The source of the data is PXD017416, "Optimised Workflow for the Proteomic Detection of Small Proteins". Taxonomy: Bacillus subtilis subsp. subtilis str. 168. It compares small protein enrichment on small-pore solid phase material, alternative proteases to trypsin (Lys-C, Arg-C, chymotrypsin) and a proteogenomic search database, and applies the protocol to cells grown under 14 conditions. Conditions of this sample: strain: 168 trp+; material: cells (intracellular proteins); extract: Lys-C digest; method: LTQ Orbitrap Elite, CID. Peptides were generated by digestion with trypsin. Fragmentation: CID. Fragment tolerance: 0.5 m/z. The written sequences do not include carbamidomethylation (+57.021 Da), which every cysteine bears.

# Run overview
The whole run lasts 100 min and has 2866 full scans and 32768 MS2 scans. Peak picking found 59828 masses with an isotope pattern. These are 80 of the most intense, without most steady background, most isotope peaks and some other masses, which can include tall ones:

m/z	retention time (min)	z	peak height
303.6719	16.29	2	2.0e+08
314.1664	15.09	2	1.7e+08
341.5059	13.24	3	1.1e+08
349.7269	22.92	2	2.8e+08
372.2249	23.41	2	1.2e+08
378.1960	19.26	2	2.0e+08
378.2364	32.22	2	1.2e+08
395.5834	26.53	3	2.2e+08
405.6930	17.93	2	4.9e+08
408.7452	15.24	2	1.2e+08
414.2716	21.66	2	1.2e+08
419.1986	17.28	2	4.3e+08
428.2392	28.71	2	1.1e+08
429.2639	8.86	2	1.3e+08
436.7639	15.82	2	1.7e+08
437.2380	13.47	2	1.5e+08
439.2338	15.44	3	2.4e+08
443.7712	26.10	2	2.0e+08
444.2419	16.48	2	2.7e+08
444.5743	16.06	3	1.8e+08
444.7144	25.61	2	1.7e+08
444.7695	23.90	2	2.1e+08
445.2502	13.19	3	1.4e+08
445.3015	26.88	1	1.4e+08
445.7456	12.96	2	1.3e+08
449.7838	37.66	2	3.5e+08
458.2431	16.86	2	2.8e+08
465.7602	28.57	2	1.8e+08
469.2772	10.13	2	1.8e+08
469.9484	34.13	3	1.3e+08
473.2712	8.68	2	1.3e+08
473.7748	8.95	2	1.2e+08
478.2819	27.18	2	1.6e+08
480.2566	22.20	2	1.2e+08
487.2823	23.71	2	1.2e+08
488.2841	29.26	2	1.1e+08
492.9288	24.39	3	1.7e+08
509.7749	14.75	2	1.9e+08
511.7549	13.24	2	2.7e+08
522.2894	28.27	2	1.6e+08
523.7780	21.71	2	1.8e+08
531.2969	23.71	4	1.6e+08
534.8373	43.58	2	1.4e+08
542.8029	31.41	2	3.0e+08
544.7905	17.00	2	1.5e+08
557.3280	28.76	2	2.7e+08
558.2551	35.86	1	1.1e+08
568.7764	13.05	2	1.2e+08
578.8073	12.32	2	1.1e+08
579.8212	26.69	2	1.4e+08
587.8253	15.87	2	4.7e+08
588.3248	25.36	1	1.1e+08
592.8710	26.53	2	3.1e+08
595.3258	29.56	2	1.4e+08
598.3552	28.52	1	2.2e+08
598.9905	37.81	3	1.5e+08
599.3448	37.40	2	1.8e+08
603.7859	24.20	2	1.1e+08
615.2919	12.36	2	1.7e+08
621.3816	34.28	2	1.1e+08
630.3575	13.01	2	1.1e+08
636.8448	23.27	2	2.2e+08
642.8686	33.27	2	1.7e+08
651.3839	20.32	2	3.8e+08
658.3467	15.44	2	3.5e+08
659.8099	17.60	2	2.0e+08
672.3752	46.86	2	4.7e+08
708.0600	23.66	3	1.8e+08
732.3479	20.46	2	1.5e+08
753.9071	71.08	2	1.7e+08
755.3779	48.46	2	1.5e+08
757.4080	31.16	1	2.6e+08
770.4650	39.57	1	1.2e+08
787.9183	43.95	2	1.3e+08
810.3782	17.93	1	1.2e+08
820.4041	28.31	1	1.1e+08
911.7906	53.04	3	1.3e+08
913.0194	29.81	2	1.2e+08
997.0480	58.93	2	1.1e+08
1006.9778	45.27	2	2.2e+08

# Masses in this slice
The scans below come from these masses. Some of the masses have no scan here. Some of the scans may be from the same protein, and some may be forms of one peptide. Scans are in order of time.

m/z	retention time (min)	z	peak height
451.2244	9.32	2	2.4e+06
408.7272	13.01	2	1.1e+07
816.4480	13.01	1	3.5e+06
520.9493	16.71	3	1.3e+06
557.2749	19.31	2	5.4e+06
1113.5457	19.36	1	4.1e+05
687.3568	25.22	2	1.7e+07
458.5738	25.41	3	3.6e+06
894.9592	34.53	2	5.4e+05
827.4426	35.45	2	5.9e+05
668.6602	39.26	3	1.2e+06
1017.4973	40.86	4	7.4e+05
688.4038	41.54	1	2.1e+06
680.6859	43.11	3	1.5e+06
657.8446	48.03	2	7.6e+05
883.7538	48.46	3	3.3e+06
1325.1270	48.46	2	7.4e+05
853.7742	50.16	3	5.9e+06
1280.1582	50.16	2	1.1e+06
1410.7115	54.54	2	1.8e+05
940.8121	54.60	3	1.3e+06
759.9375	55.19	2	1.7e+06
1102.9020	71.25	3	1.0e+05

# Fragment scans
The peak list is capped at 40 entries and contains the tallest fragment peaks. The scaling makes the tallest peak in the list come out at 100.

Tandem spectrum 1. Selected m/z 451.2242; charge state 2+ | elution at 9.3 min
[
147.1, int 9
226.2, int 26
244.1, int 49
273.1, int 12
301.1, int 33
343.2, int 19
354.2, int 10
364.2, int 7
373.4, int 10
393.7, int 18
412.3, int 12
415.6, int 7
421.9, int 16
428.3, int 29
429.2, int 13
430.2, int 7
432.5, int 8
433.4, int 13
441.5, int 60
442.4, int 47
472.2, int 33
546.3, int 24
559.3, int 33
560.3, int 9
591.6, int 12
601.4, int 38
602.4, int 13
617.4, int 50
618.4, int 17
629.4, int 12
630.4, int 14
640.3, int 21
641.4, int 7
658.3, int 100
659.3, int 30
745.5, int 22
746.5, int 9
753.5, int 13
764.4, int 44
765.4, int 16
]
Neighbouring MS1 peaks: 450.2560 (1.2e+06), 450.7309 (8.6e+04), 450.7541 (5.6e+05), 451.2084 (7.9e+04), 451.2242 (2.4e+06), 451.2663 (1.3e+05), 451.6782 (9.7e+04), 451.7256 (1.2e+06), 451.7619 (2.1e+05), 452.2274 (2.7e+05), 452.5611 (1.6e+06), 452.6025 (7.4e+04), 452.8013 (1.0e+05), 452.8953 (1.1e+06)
ID: HYEEVPK [99%]
Identified fragments: b5 (658.3) | y2 (244.1) | y6 (764.4) | y5 (601.4) | b4 (559.3) | y4 (472.2) | b2 (301.1) | b5 iso1 (659.3) | y2-H2O (226.2) | b5-H2O (640.3) | y3 (343.2) | y6 iso1 (765.4) | y5 iso1 (602.4) | a2 (273.1) | b4 iso1 (560.3) | y1 (147.1) | b5-H2O iso1 (641.4)

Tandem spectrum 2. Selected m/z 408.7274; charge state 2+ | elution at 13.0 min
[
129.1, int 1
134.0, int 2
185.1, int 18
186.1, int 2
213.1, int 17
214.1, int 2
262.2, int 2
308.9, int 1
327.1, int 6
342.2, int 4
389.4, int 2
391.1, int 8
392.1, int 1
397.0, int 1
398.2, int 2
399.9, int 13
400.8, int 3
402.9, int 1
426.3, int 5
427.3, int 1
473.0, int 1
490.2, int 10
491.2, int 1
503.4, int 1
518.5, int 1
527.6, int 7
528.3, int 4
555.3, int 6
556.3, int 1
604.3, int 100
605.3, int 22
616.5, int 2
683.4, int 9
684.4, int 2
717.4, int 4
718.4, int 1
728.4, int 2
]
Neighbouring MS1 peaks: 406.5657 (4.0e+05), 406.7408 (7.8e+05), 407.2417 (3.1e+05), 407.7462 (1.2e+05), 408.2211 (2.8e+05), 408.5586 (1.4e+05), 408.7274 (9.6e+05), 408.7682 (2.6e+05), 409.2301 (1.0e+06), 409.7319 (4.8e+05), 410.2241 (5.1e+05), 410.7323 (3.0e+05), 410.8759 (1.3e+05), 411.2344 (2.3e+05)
ID: VINVEKD [99%]
Identified fragments: y5 (604.3) | y5 iso1 (605.3) | a2 (185.1) | b2 (213.1) | p-H2O++ (399.9) | y4 (490.2) | b6 (683.4) | y3 (391.1) | b5 (555.3) | b3 (327.1) | b4 (426.3) | b6++ (342.2) | y6 (717.4) | b6 iso1 (684.4) | y1 (134.0) | a4 (398.2) | y3 iso1 (392.1) | y4 iso1 (491.2) | b5 iso1 (556.3) | y6 iso1 (718.4) | b4 iso1 (427.3)

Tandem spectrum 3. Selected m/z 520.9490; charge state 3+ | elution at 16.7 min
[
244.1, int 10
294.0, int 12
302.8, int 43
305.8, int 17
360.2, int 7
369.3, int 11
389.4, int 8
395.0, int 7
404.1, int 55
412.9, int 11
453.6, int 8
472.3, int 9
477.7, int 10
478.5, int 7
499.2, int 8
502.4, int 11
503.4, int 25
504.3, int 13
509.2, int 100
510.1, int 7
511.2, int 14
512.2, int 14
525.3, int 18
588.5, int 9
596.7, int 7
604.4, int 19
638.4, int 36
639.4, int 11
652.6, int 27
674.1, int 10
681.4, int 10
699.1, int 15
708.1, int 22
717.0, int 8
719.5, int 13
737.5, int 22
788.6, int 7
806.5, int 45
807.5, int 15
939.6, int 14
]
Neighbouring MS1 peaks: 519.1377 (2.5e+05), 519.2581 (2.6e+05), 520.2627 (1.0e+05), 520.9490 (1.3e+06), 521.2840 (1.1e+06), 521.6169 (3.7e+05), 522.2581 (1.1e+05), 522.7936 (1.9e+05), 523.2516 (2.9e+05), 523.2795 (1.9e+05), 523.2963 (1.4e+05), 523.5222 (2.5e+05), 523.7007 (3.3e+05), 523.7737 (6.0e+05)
ID: EQERIVSDSLTRK [99%]
Identified fragments: y3 or y7++ (404.1) | y7 (806.5) | y8+++ or y5++ (302.8) | b5-H2O (638.4) | y11++ (652.6) | y5 (604.4) | b4-H2O (525.3) | y7 iso1 (807.5) | b12-H2O++ (699.1) | y6 (719.5) | b5-H2O iso1 (639.4) | b6-H2O++ or b3-H2O (369.3) | b7-H2O++ (412.9) | y8++ (453.6) | y7-H2O (788.6) | y6++ (360.2) | y7-H2O++ (395.0)

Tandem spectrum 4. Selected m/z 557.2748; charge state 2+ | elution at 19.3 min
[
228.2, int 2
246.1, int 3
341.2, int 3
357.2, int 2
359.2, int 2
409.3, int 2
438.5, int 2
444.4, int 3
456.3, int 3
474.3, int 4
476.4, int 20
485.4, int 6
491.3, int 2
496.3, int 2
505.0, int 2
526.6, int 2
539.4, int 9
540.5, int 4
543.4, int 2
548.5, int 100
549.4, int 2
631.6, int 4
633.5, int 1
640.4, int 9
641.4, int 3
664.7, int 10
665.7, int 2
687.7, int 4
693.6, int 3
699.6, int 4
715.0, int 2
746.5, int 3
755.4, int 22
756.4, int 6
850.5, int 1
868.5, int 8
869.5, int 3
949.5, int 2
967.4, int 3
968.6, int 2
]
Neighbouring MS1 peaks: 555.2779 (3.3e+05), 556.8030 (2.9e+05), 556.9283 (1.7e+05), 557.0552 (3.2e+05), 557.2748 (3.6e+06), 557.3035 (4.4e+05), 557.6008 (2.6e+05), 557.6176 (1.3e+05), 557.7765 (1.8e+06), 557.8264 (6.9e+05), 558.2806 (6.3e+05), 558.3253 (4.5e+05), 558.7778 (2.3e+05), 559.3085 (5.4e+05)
ID: SGTLDSGSYVK [99%]
Identified fragments: p-H2O++ (548.5) | y7 (755.4) | y9-H2O++ (476.4) | y6 (640.4) | y9++ (485.4) | y7 iso1 (756.4) | b5 (474.3) | b3 (246.1) | b4-H2O (341.2) | b10 (967.4) | b5-H2O (456.3) | y6 iso1 (641.4) | b6-H2O (543.4) | b10 iso1 (968.6) | y4 (496.3) | b10-H2O (949.5) | y3 (409.3)

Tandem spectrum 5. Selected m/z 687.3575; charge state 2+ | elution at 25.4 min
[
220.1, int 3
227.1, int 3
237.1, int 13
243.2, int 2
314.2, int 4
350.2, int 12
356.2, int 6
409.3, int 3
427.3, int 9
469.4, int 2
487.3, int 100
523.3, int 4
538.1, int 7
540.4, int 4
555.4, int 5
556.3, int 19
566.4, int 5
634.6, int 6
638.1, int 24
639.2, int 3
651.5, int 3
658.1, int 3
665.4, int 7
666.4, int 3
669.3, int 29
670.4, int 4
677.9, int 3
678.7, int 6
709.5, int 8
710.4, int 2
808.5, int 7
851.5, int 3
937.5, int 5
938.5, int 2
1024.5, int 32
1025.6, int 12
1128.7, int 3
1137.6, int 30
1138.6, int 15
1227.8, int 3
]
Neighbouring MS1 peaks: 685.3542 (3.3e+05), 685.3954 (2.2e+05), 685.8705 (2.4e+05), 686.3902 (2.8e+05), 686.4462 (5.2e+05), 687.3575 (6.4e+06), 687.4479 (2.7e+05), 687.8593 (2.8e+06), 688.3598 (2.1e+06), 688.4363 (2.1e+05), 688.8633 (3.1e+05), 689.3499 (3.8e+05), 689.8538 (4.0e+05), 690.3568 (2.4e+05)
ID: VHISEVADNYVK [99%]
Identified fragments: y9 (1024.5) | y10 (1137.6) | y11++ (638.1) | y10 iso1 (1138.6) | b2 (237.1) | b3 (350.2) | y9 iso1 (1025.6) | y6 (709.5) | y7 (808.5) | b6 (665.4) | b5 (566.4) | y4 (523.3) | b8 (851.5) | b10 (1128.7) | b11 (1227.8) | b6 iso1 (666.4) | y6 iso1 (710.4) | y8++ (469.4)

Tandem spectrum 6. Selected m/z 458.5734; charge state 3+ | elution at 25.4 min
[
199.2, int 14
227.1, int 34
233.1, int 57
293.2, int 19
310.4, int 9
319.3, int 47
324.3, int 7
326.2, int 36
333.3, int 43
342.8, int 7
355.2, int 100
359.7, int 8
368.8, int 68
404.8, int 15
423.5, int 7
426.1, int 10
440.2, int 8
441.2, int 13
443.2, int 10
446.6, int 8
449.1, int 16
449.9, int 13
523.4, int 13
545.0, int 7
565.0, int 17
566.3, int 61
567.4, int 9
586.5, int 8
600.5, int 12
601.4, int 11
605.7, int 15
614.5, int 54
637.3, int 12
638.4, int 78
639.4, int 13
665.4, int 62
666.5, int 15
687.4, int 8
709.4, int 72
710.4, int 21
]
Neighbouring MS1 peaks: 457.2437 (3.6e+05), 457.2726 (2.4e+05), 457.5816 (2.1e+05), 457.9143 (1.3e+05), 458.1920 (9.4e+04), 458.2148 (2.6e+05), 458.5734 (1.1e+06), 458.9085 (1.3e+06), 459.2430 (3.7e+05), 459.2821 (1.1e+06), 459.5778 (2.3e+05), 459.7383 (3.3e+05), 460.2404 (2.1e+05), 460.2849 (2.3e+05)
The same neutral mass as scan 5, at another charge and at about the same time. Shared peaks include scan 5's b5, b6, y4 and y6.
ID: VHISEVADNYVK [99%]
Identified fragments: y6++ (355.2) | y5 (638.4) | y6 (709.4) | b7++ (368.8) | b6 (665.4) | b5 (566.3) | b11++ (614.5) | b6++ (333.3) | y6 iso1 (710.4) | b10++ (565.0) | y7++ (404.8) | b6 iso1 (666.5) | y4 (523.4) | y5 iso1 (639.4) | b5 iso1 (567.4) | b7-H2O++ (359.7) | b6-H2O++ (324.3)

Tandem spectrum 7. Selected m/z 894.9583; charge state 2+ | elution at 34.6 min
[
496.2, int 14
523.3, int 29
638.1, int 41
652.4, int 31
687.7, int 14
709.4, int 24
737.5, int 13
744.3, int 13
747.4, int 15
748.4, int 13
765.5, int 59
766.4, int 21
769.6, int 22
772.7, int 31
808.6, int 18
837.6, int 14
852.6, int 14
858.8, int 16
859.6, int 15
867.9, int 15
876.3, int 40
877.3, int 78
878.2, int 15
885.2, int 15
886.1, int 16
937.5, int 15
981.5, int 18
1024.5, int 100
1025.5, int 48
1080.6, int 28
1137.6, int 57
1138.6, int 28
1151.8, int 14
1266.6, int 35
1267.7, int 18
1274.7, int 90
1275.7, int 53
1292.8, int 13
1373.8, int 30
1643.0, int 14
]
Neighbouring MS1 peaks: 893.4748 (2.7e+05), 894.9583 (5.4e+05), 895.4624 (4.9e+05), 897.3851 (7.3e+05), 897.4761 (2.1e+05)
Against scan 5, the neutral mass is about 415.20 Da heavier. Shared peaks include scan 5's y4, y6, y7, y9, y10 and y11++. Moved by the same mass: scan 5's b2 to 652.4 (b7 here), b3 to 765.5 (b8 here), b5 to 981.5 (b10 here), b6 to 1080.6 (b11 here), b8 to 1266.6 (b13 here).
ID: GSTGLVHISEVADNYVK [99%]
Identified fragments: y9 (1024.5) | y11 (1274.7) | b8 (765.5) | y10 (1137.6) | y11 iso1 (1275.7) | y9 iso1 (1025.5) | y11++ (638.1) | b13 (1266.6) | y14++ or b15++ (772.7) | b7 (652.4) | y12 (1373.8) | y4 (523.3) | b11 (1080.6) | y10 iso1 (1138.6) | y6 (709.4) | b8 iso1 (766.4) | b13 iso1 (1267.7) | y7 (808.6) | b10 (981.5) | p-H2O++ (886.1) | b8-H2O (747.4) | y8 (937.5) | b12 (1151.8) | b9 (852.6) | b16 (1643.0) | y12++ (687.7) | a8 (737.5)

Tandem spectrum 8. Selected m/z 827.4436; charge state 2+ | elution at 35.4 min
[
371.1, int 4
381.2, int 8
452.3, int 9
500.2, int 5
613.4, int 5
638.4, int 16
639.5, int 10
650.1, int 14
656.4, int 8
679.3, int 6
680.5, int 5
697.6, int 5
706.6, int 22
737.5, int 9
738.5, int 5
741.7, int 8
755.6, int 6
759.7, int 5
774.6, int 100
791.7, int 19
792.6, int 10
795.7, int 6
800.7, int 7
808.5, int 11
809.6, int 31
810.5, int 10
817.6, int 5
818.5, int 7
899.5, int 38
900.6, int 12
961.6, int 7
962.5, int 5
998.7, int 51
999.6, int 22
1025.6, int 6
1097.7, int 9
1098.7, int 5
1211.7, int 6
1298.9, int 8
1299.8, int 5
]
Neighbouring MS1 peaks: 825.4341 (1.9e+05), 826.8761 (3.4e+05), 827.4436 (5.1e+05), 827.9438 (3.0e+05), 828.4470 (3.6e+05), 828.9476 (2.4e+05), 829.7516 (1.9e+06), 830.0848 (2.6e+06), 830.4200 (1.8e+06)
ID: EIISNVVASQIESHK [99%]
Identified fragments: y9 (998.7) | y8 (899.5) | y13++ (706.6) | y9 iso1 (999.6) | b6-H2O (638.4) | y12++ (650.1) | y8 iso1 (900.6) | b8-H2O (808.5) | b7-H2O (737.5) | y10 (1097.7) | y12 (1298.9) | b6 (656.4) | p-H2O++ (818.5) | y11 (1211.7) | b7 (755.6) | y5 (613.4) | y12 iso1 (1299.8) | y13-H2O++ (697.6) | y4 (500.2) | y10 iso1 (1098.7)

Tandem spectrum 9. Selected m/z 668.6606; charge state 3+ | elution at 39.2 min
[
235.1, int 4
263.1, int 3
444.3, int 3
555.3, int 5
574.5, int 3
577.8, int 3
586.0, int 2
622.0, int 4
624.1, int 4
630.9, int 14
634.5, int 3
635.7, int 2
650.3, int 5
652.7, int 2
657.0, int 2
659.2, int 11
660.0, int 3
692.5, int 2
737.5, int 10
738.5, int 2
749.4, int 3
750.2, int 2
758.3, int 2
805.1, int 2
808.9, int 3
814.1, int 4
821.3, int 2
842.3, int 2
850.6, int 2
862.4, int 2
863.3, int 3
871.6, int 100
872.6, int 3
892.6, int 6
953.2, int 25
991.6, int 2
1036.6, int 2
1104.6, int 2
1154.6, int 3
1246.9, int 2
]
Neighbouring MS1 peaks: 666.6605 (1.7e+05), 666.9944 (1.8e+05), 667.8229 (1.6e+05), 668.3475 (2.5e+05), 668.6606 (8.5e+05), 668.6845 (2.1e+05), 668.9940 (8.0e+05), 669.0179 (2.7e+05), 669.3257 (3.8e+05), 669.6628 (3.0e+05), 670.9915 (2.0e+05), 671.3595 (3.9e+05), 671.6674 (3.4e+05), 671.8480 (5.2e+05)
ID: VYDENHPIGEIYQDIAK [99%]
Identified fragments: y15++ (871.6) | y16++ (953.2) | y6 (737.5) | y14++ (814.1) | y11++ (624.1) | a2 (235.1) | b10 (1154.6) | b11++ (634.5) | b10++ (577.8) | y5 (574.5) | b2 (263.1) | y13++ (749.4) | b6 (758.3) | y9 (1036.6) | y7 (850.6) | y6 iso1 (738.5)

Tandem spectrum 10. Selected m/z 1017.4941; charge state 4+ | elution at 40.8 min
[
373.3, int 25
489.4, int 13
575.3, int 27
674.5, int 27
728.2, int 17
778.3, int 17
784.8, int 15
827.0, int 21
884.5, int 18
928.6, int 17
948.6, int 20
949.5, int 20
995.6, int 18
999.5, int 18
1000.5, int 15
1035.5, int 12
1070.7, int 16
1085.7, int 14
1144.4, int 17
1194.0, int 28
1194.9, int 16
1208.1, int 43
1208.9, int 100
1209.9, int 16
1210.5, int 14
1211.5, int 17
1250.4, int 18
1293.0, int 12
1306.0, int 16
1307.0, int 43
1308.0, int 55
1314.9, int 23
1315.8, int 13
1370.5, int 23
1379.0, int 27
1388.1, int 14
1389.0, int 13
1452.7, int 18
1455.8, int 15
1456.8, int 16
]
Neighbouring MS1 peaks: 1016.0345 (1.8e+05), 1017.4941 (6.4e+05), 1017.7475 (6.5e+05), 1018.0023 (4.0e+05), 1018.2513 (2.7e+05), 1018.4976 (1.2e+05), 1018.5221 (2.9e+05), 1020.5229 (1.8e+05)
ID: SLLRNPNTVSEVQELSESRFQPVYEQ[Deamidated]SGLSHDYEK [35%]; else SLLRNPNTVSEVQELSESRFQ[Deamidated]PVYEQSGLSHDYEK [25%]; else SLLRNPNTVSEVQ[Deamidated]ELSESRFQPVYEQSGLSHDYEK [10%]
Identified fragments (first sequence): b34+++ (1308.0) | b21++ (1208.1) | y23++ or b24-H2O++ (1379.0) | y22++ (1314.9) | y14++ (827.0) | y8 (948.6) | b25++ (1452.7) | y21++ (1250.4) | b9 (995.6) | b16++ (884.5) | y6 (778.3) | b20++ (1144.4) | b11 (1211.5) | y12 (1456.8) | b23++ or y22-H2O++ (1306.0) | b19++ (1070.7) | b24++ (1388.1) | b32+++ (1210.5) | y9 (1035.5)

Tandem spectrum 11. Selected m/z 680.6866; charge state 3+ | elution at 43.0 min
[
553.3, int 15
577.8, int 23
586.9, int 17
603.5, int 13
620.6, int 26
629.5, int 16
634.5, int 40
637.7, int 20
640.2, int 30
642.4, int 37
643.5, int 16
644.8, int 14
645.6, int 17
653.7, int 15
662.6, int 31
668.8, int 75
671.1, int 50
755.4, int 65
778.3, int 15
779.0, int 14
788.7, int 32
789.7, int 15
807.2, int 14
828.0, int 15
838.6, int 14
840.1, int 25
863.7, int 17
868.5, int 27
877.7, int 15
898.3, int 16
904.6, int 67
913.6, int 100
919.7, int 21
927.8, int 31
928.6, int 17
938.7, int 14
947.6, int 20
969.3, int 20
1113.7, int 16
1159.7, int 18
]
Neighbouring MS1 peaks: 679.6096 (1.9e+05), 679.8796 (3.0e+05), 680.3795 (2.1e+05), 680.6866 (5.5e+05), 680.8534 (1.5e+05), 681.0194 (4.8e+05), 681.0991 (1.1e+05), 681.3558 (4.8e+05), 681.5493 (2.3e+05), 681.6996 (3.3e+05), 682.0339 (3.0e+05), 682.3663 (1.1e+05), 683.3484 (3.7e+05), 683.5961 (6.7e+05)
ID: LTFFRVYSGTLDSGSYVK [99%]
Identified fragments: y16++ (913.6) | y7 (755.4) | b11-H2O++ (634.5) | y6 (640.2) | y8 (868.5) | y15++ (840.1) | b10-H2O++ (577.8) | b17++ (947.6) | b10++ (586.9) | y11 (1113.7) | b16++ (898.3) | y5 (553.3) | b17-H2O++ (938.7)

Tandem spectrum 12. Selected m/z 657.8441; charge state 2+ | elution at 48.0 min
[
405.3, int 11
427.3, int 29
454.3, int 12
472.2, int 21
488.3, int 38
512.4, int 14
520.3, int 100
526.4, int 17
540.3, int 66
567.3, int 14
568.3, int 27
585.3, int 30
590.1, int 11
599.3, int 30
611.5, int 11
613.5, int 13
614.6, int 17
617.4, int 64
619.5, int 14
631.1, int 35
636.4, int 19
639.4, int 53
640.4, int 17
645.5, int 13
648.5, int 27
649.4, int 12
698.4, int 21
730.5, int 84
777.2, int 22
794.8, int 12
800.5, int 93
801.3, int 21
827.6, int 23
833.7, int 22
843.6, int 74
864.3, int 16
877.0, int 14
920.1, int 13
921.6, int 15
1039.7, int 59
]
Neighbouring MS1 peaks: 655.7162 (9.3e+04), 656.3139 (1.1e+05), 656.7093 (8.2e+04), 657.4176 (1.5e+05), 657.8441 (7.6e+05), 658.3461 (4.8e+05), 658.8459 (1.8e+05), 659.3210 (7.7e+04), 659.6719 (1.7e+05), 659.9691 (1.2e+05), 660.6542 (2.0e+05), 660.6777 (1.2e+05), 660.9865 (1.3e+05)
ID: CN[Deamidated]PVLLEPIMK [99%]
Identified fragments: y9++ (520.3) | y6 (730.5) | y7 (843.6) | y5 (617.4) | y9 (1039.7) | y4 (488.3) | b5 (585.3) | b5-NH3 (568.3) | b7 (827.6) | b4 (472.2) | b6 (698.4) | b5-H2O (567.3)

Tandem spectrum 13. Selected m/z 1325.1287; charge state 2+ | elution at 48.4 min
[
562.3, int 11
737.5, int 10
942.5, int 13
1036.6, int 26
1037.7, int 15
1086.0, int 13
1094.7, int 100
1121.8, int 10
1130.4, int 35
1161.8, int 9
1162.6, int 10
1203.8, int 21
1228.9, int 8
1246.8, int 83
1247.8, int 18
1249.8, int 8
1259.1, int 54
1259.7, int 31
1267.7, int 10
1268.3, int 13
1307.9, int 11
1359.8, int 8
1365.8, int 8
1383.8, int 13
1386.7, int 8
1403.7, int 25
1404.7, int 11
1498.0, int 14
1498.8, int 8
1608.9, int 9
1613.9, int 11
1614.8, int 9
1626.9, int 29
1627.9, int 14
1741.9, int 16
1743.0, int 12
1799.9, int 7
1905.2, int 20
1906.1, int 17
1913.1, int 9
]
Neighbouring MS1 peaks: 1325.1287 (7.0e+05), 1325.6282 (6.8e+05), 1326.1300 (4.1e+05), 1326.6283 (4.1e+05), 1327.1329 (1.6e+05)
Compared with scan 9, this peptide measures about 645.28 Da heavier. Shared peaks include scan 9's y6 and y9. Moved by the same mass: scan 9's b6 to 1403.7 (b12 here), b10 to 1799.9 (b16 here).
ID: DQFAPSVYDENHPIGEIYQDIAK [99%]
Identified fragments: y19++ (1094.7) | y11 (1246.8) | y20++ (1130.4) | y14 (1626.9) | y9 (1036.6) | b12 (1403.7) | y21++ (1203.8) | y16 (1905.2) | y11 iso1 (1247.8) | y16 iso1 (1906.1) | y15 (1741.9) | y9 iso1 (1037.7) | y14 iso1 (1627.9) | y13 (1498.0) | y12 (1383.8) | y15 iso1 (1743.0) | b14 (1613.9) | b12 iso1 (1404.7) | y22++ (1267.7) | y6 (737.5) | b14 iso1 (1614.8) | y14-H2O (1608.9) | b17 (1913.1) | y13 iso1 (1498.8) | y12-H2O (1365.8) | b11-NH3 (1249.8) | b12-NH3 (1386.7) | b16 (1799.9)

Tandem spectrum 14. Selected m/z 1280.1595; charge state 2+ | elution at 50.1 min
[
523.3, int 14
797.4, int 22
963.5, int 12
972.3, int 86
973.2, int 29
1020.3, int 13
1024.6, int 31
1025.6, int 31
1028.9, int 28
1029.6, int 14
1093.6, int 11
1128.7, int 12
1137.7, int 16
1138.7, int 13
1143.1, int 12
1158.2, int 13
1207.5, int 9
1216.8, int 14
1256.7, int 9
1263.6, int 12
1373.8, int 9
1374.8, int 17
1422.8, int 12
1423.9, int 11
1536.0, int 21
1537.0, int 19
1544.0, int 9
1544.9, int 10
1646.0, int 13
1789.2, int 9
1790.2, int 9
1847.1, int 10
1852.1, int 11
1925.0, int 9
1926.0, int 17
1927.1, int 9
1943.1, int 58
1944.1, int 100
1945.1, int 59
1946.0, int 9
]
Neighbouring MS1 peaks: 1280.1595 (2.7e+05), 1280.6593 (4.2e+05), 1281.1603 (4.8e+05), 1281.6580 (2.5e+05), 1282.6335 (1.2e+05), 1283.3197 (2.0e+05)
Compared with scan 7, this peptide measures about 770.40 Da heavier. The peaks in common include that scan's y4, y9, y10 and y12. Moved by the same mass: that scan's b7 to 1422.8 (b15 here), b8 to 1536.0 (b16 here).
ID: GAFVELPGGSTGLVHISEVADNYVK [90%]
Identified fragments: y19++ (972.3) | y19 (1943.1) | y9 (1024.6) | y20++ (1028.9) | b16 (1536.0) | b16 iso1 (1537.0) | y19-NH3 (1926.0) | y10 (1137.7) | y4 (523.3) | y10 iso1 (1138.7) | b15 (1422.8) | b15 iso1 (1423.9) | y14 iso1 (1544.9) | y19-NH3 iso1 (1927.1) | y12 (1373.8) | b24++ or y23-H2O++ (1207.5) | y14 (1544.0) | y11-H2O (1256.7) | y19-H2O (1925.0)

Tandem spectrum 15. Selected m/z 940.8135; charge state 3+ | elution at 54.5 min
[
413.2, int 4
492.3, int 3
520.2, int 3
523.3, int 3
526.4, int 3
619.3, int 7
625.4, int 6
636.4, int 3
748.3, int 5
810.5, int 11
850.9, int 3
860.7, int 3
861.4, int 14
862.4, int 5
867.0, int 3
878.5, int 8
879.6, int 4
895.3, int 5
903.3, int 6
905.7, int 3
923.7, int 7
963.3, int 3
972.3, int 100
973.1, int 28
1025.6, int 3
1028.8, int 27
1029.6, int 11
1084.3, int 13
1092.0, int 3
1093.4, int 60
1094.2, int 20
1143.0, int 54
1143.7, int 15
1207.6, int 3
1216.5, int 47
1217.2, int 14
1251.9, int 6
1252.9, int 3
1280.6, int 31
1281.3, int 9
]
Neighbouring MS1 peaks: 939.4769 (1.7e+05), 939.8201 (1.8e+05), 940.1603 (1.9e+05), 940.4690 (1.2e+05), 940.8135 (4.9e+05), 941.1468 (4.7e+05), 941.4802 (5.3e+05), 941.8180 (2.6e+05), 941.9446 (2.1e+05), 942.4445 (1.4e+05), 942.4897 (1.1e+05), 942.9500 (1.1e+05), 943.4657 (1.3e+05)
Compared with scan 14, the neutral mass is about 261.11 Da heavier. The peaks in common include scan 14's y4, y19++ and y20++.
ID: NFGAFVELPGGSTGLVHISEVADNYVK [90%]
Identified fragments: y19++ (972.3) | y21++ (1093.4) | y22++ (1143.0) | y23++ (1216.5) | y25++ (1280.6) | y20++ (1028.8) | b8-NH3 (861.4) | y21-H2O++ (1084.3) | b8 (878.5) | b6-NH3 (619.3) | y18++ (923.7) | y24++ (1251.9) | y17++ (895.3) | b8-NH3 iso1 (862.4) | b7-NH3 (748.3) | b8 iso1 (879.6) | b5-NH3 (520.2) | b22++ (1092.0) | b6 (636.4) | y4 (523.3)

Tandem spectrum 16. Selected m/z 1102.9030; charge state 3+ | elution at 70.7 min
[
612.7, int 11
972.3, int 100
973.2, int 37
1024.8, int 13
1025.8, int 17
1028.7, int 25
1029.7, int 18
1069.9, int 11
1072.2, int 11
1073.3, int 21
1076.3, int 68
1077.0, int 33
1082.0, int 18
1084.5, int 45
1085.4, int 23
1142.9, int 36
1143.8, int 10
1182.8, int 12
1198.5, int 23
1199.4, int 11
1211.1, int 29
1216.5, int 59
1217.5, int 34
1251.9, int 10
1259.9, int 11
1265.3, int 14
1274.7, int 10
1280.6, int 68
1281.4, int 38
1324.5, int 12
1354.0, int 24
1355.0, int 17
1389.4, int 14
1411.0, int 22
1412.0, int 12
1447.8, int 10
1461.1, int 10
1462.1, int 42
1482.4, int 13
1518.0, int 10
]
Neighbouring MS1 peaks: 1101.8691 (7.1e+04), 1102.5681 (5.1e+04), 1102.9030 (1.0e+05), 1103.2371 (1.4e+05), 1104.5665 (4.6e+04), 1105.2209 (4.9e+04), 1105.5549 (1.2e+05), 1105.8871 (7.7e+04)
ID: ITGITNFGAFVELPGGSTGLVHISEVADN[Deamidated]YVK [40%]
Identified fragments: y19++ (972.3) | b22-H2O++ (1076.3) | y25++ (1280.6) | y23++ (1216.5) | y28++ (1462.1) | y22++ (1142.9) | y26++ (1354.0) | y27++ (1411.0) | b15 or y29++ (1518.0)

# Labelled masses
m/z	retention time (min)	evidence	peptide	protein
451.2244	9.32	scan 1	HYEEVPK	fusA
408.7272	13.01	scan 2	VINVEKD	yabR
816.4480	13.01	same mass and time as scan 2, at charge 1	VINVEKD	yabR
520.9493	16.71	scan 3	EQERIVSDSLTRK	odhA
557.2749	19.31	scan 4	SGTLDSGSYVK	fusA
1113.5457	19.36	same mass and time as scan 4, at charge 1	SGTLDSGSYVK	fusA
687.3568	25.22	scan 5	VHISEVADNYVK	yabR
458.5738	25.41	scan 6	VHISEVADNYVK	yabR
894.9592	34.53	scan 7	GSTGLVHISEVADNYVK	yabR
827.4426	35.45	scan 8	EIISNVVASQIESHK	tsaD
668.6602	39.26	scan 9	VYDENHPIGEIYQDIAK	salA
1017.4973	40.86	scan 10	SLLRNPNTVSEVQELSESRFQPVYEQ[Deamidated]SGLSHDYEK (only a guess)	odhA, if the peptide is right
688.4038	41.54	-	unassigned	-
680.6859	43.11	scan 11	LTFFRVYSGTLDSGSYVK	fusA
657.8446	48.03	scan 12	CN[Deamidated]PVLLEPIMK	fusA
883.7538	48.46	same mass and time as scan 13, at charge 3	DQFAPSVYDENHPIGEIYQDIAK	salA
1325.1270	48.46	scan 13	DQFAPSVYDENHPIGEIYQDIAK	salA
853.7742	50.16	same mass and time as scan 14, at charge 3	GAFVELPGGSTGLVHISEVADNYVK	yabR
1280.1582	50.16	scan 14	GAFVELPGGSTGLVHISEVADNYVK	yabR
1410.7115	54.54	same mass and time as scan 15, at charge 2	NFGAFVELPGGSTGLVHISEVADNYVK	yabR
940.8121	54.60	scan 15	NFGAFVELPGGSTGLVHISEVADNYVK	yabR
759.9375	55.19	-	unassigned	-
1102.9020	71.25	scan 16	ITGITNFGAFVELPGGSTGLVHISEVADN[Deamidated]YVK (only a guess)	yabR, if the peptide is right

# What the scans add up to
- Scans 1, 4, 11 and 12: 4 peptides of Elongation factor G (fusA, P80868). These scans cover residues 324-341, 595-605 and 673-679 of its 692 residues.
- Scans 2, 5, 6, 7, 14 and 15: 5 peptides of Uncharacterized protein YabR (yabR, P37560). These scans cover residues 18-44 and 60-66 of its 128 residues. Scan 16 may belong here too.
- Scans 9 and 13: 2 peptides of Iron-sulfur cluster carrier protein (salA, P50863). These scans cover residues 320-342 of its 352 residues.